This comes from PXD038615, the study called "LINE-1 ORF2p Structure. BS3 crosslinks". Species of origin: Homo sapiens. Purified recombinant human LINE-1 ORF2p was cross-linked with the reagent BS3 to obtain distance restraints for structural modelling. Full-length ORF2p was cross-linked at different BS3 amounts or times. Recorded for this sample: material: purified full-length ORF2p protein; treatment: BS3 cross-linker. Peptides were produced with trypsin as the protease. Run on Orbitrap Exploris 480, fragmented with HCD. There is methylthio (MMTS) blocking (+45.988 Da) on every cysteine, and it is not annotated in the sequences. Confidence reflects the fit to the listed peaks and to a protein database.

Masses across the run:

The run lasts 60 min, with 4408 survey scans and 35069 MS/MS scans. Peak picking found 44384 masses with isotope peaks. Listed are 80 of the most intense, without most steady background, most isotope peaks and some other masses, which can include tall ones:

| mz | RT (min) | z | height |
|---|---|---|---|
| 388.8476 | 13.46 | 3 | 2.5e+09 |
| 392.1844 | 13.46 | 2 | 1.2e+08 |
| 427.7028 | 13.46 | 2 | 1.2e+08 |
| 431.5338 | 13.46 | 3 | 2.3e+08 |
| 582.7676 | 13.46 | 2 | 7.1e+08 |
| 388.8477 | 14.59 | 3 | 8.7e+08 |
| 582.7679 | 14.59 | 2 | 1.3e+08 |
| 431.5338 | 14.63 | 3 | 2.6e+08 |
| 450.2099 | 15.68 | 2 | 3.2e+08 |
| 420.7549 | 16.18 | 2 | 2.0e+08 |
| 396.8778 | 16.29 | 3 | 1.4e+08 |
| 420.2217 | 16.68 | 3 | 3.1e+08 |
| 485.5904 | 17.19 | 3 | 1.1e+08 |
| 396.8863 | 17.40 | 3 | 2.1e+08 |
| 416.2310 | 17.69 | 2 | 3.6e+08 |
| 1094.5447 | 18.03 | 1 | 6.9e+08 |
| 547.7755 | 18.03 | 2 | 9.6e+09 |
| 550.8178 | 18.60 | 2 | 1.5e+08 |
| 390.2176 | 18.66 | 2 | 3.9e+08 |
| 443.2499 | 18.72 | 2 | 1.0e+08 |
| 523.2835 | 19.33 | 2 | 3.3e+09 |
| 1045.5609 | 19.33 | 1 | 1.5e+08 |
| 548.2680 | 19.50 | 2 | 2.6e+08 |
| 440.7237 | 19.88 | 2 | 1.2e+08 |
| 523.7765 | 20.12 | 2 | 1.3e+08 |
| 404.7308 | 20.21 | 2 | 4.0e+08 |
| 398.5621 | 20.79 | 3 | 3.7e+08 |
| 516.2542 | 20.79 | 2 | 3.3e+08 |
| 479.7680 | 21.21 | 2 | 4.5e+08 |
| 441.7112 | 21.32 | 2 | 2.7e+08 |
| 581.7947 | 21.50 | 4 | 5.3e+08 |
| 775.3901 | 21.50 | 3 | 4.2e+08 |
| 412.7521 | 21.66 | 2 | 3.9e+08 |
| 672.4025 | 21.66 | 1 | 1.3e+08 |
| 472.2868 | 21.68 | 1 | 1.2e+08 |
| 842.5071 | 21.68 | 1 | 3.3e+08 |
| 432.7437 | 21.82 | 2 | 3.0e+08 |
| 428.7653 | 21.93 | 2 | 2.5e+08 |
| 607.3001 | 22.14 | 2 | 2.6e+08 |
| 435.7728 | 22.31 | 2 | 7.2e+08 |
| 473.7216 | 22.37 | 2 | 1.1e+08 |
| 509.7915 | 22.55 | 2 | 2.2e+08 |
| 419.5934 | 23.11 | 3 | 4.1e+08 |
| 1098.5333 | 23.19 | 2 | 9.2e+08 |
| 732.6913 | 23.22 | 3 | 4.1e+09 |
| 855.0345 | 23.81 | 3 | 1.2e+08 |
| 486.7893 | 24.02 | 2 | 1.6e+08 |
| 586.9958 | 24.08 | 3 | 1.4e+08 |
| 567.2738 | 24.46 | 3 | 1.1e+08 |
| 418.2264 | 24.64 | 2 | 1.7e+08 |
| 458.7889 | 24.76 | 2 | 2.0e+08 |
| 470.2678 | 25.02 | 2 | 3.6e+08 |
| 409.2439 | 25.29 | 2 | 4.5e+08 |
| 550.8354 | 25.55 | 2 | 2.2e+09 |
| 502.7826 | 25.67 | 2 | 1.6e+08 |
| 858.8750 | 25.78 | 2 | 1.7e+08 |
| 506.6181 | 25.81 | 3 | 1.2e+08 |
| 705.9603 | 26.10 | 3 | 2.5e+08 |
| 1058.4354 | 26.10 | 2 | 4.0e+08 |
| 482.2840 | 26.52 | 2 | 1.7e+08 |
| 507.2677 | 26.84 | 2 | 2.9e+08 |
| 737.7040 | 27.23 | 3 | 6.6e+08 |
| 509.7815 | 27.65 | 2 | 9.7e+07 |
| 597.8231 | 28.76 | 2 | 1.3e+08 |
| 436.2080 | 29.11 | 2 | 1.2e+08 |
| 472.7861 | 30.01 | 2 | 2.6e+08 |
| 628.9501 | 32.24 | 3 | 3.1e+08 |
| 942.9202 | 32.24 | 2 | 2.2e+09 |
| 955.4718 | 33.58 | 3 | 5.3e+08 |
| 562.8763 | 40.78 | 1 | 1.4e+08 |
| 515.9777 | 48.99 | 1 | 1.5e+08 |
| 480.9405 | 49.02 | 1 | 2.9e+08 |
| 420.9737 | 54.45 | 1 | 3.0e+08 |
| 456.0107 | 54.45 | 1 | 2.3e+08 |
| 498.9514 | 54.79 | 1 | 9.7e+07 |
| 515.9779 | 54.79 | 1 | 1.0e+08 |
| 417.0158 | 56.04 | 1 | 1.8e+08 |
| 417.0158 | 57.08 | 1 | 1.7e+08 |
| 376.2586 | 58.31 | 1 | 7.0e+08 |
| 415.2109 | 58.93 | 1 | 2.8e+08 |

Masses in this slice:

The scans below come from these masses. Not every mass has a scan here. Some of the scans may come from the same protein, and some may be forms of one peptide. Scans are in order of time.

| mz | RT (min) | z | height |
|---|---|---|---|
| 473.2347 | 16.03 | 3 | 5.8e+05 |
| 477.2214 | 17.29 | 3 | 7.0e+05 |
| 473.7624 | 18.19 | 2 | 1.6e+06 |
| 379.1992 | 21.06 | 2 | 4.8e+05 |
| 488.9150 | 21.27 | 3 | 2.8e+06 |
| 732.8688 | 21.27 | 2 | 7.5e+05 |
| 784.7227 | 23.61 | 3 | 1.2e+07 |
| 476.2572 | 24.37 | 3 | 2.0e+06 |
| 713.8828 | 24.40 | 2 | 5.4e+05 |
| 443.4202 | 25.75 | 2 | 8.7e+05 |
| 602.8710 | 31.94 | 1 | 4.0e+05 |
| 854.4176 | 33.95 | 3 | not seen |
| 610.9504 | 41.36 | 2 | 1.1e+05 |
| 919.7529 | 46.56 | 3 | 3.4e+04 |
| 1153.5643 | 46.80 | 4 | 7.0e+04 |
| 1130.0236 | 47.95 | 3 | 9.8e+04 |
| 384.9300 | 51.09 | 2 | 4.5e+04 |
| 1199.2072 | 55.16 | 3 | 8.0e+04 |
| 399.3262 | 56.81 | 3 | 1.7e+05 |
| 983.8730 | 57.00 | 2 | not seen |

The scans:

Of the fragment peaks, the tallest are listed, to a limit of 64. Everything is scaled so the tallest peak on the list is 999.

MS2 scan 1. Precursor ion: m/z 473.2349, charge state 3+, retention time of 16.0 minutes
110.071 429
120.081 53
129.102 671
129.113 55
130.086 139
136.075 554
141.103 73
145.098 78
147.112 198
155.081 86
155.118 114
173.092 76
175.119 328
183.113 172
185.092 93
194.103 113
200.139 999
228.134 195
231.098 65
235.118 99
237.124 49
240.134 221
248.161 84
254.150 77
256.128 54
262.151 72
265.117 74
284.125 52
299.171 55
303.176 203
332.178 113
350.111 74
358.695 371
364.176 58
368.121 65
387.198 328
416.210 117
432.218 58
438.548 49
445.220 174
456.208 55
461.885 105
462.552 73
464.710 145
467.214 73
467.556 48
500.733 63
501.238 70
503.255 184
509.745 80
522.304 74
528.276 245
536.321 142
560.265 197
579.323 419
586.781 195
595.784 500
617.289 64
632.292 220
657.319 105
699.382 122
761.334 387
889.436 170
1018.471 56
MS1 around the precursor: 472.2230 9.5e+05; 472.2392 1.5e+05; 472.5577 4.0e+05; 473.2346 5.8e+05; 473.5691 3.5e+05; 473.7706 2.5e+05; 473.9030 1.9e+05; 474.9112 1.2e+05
Matched peaks: -
Rank 1: not identified

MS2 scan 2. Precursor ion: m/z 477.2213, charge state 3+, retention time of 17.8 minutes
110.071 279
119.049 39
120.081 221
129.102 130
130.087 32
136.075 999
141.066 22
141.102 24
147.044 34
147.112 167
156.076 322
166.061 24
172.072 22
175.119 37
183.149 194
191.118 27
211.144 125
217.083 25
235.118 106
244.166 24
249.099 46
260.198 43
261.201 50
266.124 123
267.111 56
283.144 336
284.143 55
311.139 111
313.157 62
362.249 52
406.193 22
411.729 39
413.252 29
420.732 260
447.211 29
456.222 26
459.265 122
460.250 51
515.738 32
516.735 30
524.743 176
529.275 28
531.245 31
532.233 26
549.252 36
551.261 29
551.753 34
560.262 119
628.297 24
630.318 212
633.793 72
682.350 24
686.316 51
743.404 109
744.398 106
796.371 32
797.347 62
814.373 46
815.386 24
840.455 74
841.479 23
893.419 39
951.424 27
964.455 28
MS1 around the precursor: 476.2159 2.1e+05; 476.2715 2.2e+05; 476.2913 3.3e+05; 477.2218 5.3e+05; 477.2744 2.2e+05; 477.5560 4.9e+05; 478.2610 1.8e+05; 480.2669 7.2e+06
Matched peaks: -
Rank 1: unidentified

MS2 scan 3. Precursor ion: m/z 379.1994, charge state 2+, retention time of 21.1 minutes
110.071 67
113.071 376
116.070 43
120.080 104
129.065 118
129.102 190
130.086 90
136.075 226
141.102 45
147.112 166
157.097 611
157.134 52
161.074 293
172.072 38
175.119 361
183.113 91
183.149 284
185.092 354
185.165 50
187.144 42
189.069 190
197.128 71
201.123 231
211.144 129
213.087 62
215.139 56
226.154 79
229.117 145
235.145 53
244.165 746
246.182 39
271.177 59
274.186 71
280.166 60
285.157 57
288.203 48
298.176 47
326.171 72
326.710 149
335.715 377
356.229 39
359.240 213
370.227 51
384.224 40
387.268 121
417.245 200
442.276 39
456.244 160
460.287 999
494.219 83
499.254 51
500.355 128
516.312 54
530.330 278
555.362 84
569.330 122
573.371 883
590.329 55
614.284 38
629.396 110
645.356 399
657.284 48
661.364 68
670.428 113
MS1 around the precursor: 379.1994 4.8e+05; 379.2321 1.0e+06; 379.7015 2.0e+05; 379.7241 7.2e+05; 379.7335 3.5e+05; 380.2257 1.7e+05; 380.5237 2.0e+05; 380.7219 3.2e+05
Matched peaks:
ion	m/z
y1-H2O+	129.10
y1-NH3+	130.09
y1+	147.11
a2+	161.07
b2+	189.07
y2-H2O+	226.15
y2+	244.17
y4+	456.24
y5+	569.33
Rank 1: GMLPDPK
Confidence in the match: 60%

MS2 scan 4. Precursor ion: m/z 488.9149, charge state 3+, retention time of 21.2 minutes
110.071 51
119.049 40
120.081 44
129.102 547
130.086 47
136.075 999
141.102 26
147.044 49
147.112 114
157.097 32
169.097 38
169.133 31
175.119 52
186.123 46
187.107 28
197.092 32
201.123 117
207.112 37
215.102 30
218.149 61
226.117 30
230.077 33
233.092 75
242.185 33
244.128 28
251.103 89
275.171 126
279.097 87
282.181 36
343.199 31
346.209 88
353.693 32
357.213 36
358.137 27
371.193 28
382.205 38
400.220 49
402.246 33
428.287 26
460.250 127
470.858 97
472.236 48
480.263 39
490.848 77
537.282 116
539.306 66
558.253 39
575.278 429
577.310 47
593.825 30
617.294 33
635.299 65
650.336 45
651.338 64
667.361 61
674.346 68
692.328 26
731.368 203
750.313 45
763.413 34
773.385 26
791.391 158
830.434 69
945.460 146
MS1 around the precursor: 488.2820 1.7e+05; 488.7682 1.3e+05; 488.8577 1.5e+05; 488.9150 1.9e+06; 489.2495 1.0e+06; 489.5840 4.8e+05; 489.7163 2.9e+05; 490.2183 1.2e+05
Matched peaks:
ion	m/z
y1-H2O+	129.10
y1-NH3+	130.09
immonium Y	136.08
y1+	147.11
internal VG	157.10
internal DV-CO	187.11
y2-NH3+	201.12
internal DV	215.10
y2+	218.15
internal DN	230.08
internal IK	242.19
internal KD	244.13
a2+	251.10
y3+	275.17
b2+	279.10
internal KDV	343.20
y4+	346.21
internal DIK	357.21
internal DNAG	358.14
internal DVGV	371.19
internal KDVG	400.22
y5+	460.25
internal DIKD	472.24
y11++	537.28
y6-NH3+	558.25
y6+	575.28
y12++	593.83
b5-H2O+	617.29
b5+	635.30
y13++	651.34
y7+	674.35
y8+	731.37
b7-H2O+	773.39
b7+	791.39
y9+	830.43
y10+	945.46
Rank 1: YDIKDVGVDNAGAK
Confidence in the match: 99%
Protein: Maltose/maltodextrin-binding periplasmic protein (malE, P0AEX9, Escherichia coli)

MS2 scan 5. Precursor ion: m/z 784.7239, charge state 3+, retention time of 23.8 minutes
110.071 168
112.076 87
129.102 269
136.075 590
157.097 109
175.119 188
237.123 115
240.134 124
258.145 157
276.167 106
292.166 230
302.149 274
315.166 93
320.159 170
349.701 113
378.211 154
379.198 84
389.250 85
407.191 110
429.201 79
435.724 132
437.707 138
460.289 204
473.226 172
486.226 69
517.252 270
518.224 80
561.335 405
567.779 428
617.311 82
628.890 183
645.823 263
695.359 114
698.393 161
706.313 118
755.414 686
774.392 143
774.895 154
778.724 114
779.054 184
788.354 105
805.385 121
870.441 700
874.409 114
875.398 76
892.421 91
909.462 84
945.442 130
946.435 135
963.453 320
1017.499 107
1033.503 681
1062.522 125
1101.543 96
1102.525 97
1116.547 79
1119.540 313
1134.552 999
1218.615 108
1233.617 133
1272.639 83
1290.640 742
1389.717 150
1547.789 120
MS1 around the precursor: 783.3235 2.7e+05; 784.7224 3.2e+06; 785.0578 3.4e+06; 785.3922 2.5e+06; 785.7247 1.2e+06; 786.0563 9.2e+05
Matched peaks: -
Rank 1: no peptide assigned

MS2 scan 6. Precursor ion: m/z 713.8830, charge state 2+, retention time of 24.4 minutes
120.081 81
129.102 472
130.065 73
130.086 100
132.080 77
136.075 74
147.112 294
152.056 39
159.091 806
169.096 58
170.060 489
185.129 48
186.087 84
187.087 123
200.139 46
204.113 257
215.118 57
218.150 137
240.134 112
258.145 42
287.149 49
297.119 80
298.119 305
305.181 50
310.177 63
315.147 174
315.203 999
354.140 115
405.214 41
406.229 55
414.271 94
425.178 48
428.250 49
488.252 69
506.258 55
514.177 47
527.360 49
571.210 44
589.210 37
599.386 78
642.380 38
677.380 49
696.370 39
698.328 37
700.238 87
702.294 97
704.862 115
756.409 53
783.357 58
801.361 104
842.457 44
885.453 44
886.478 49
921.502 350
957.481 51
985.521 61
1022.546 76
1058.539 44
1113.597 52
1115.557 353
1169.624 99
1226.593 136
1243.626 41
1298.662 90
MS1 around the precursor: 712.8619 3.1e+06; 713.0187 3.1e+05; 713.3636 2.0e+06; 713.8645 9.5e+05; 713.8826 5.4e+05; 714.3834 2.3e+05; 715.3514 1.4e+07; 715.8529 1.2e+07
Matched peaks:
ion	m/z
immonium F	120.08
y1-H2O+	129.10
y1-NH3+	130.09
immonium Y	136.08
y1+	147.11
y2-H2O+	200.14
y2+	218.15
b2-H2O+	240.13
b2+	258.15
y3+	305.18
b3+	405.21
y4+	406.23
y10+	1022.55
y11+	1169.62
y12+	1298.66
Rank 1: KEFSPYGVITSAK
Confidence in the match: 99%
Protein: Polyadenylate-binding protein 1-like (PABPC1L, Q4VXU2)

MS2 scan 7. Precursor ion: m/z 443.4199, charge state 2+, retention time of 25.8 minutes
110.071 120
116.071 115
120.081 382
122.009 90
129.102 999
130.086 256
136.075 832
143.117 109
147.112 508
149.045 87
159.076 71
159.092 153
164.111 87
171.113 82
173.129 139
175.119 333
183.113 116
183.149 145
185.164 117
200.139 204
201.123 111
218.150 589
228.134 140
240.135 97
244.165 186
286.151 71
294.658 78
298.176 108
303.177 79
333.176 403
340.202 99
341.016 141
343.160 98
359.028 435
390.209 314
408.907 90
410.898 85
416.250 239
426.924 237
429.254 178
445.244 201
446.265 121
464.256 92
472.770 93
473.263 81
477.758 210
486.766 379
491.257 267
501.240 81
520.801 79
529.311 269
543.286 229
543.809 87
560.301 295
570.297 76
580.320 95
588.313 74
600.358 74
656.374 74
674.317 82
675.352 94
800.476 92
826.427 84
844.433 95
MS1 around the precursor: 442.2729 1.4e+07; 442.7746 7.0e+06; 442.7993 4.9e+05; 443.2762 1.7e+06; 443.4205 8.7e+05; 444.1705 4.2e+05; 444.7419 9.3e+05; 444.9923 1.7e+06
Matched peaks: -
Rank 1: no reliable match

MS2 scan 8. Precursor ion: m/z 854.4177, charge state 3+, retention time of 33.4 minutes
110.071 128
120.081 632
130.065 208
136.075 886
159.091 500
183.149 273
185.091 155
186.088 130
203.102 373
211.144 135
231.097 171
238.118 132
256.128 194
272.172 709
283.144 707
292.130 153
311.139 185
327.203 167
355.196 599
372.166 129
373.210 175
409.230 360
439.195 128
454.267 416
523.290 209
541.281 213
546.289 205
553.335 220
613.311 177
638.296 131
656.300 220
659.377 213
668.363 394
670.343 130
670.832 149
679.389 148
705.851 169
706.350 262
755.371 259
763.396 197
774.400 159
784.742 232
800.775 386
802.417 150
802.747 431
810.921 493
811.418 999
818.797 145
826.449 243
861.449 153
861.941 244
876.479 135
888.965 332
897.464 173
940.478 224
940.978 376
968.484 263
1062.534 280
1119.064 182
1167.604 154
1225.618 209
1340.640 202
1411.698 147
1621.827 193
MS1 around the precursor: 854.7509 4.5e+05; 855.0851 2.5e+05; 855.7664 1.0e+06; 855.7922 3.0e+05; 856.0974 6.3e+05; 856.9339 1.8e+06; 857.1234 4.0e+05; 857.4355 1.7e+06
Matched peaks: -
Rank 1: not identified

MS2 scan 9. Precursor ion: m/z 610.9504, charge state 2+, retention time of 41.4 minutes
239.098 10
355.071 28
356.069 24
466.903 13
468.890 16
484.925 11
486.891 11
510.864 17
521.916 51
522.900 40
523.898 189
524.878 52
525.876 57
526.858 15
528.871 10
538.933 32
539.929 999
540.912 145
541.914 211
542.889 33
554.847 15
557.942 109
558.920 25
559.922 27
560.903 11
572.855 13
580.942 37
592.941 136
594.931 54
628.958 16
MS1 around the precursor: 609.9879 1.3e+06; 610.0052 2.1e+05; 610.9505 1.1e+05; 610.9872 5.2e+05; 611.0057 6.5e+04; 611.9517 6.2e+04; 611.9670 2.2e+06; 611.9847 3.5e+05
Matched peaks: -
Rank 1: unknown

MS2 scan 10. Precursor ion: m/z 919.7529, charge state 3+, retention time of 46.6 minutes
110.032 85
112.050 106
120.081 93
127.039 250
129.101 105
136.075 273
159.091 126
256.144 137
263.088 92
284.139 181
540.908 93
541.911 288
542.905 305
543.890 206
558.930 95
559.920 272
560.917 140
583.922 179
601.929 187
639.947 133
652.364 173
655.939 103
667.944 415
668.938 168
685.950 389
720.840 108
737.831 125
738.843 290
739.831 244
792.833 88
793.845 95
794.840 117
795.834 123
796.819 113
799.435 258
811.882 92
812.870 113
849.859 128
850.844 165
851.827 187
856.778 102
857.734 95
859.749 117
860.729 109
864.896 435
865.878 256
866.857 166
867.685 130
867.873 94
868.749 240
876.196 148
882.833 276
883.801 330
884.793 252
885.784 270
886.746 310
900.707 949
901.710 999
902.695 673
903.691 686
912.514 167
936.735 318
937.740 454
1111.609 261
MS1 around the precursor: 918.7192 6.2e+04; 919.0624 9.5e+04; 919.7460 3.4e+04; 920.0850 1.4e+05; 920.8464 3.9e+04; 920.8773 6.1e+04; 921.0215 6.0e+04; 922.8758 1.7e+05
Matched peaks: -
Rank 1: no reliable match

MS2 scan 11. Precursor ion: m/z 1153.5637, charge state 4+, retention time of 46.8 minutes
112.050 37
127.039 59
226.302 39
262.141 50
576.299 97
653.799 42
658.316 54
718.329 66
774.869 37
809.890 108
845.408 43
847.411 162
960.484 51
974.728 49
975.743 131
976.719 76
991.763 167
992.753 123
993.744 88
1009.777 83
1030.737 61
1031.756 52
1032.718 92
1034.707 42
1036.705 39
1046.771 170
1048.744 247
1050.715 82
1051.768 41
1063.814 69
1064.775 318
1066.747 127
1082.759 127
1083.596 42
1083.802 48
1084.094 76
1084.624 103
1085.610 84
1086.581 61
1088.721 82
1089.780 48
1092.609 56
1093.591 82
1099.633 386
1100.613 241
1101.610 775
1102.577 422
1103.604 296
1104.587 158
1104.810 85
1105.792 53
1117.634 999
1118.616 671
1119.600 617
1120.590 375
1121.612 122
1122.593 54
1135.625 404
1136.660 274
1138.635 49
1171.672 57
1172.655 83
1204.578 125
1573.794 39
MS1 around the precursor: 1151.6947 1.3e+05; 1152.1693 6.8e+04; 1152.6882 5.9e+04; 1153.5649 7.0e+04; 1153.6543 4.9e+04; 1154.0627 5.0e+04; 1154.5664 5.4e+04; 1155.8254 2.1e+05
Matched peaks: -
Rank 1: no confident match

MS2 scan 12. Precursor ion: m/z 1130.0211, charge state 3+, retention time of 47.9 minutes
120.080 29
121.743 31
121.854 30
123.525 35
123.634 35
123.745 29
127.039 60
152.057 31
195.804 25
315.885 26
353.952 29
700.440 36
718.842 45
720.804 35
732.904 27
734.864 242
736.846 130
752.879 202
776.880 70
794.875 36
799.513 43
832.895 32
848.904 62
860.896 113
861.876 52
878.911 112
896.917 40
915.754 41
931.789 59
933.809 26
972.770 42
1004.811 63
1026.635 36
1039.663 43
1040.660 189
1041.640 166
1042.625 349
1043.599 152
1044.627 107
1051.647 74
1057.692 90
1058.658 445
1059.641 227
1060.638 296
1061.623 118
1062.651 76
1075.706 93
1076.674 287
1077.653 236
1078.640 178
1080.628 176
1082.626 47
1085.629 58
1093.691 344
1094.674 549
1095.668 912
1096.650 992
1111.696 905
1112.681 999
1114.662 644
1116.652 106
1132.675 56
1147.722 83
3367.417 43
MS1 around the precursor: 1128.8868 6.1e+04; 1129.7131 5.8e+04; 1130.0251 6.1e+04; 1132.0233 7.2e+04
Matched peaks: -
Rank 1: no reliable match

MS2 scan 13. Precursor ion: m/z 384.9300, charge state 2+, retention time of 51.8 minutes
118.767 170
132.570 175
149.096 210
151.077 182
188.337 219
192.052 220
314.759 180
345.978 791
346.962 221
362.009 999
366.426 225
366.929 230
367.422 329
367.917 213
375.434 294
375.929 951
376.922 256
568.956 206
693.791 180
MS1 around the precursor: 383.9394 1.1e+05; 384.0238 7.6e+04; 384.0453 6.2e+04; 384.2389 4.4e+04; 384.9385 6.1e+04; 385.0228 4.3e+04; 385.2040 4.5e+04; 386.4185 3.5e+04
Matched peaks: -
Rank 1: unassigned

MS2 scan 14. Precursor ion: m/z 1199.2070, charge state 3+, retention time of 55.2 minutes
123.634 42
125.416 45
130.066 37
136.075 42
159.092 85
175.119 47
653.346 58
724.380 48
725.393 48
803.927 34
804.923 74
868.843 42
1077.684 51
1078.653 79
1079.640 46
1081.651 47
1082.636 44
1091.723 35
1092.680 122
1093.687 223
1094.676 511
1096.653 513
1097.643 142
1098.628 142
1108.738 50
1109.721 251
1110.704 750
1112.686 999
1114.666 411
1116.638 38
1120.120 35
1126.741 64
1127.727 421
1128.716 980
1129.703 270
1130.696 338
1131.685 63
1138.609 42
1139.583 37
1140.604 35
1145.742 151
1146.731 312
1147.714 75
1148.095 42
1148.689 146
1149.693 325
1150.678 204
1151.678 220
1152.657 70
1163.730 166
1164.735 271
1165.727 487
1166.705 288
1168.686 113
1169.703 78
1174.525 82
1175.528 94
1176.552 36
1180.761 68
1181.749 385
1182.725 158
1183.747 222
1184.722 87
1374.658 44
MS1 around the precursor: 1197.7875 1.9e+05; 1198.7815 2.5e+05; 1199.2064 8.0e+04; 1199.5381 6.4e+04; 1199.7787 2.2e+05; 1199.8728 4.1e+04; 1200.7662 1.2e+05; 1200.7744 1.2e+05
Matched peaks: -
Rank 1: unidentified

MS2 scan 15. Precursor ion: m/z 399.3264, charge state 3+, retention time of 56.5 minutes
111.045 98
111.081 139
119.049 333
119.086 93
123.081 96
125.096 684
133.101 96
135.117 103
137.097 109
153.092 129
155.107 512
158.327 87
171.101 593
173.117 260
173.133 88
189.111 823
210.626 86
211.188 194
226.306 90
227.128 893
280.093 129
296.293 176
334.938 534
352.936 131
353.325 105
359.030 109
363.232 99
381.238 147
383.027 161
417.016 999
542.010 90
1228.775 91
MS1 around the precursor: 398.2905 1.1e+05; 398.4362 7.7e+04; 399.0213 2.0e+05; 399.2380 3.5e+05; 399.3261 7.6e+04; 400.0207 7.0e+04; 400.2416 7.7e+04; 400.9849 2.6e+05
Matched peaks: -
Rank 1: unidentified

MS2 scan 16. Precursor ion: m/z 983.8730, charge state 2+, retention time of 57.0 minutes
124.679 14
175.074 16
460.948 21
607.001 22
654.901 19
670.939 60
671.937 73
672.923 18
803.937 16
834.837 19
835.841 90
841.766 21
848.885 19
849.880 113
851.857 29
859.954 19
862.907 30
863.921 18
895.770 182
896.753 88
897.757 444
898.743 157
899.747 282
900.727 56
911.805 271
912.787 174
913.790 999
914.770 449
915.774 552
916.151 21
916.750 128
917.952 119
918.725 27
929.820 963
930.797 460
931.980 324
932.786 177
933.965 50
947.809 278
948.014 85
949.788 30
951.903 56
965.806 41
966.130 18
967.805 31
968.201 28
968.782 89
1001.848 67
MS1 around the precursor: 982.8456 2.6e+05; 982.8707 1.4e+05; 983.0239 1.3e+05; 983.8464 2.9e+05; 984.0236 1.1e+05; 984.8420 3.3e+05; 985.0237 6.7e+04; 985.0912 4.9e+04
Matched peaks: -
Rank 1: none found

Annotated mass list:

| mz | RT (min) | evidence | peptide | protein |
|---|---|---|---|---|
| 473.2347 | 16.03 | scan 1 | unlabelled | - |
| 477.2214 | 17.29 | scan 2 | unlabelled | - |
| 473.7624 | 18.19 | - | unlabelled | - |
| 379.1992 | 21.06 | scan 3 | GMLPDPK (uncertain) | - |
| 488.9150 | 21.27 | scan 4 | YDIKDVGVDNAGAK | malE |
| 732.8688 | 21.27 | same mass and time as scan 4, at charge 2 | YDIKDVGVDNAGAK | malE |
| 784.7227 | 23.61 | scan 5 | unlabelled | - |
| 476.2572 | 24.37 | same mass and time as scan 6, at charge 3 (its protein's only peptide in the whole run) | KEFSPYGVITSAK | PABPC1L (rests on one peptide) |
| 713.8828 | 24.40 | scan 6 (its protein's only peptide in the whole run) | KEFSPYGVITSAK | PABPC1L (rests on one peptide) |
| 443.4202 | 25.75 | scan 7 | unlabelled | - |
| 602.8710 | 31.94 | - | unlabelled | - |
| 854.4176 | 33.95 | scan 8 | unlabelled | - |
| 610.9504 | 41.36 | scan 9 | unlabelled | - |
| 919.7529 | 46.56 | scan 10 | unlabelled | - |
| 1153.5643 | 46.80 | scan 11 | unlabelled | - |
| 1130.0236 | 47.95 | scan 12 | unlabelled | - |
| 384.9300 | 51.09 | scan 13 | unlabelled | - |
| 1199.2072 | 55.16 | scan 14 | unlabelled | - |
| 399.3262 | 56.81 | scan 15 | unlabelled | - |
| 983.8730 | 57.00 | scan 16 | unlabelled | - |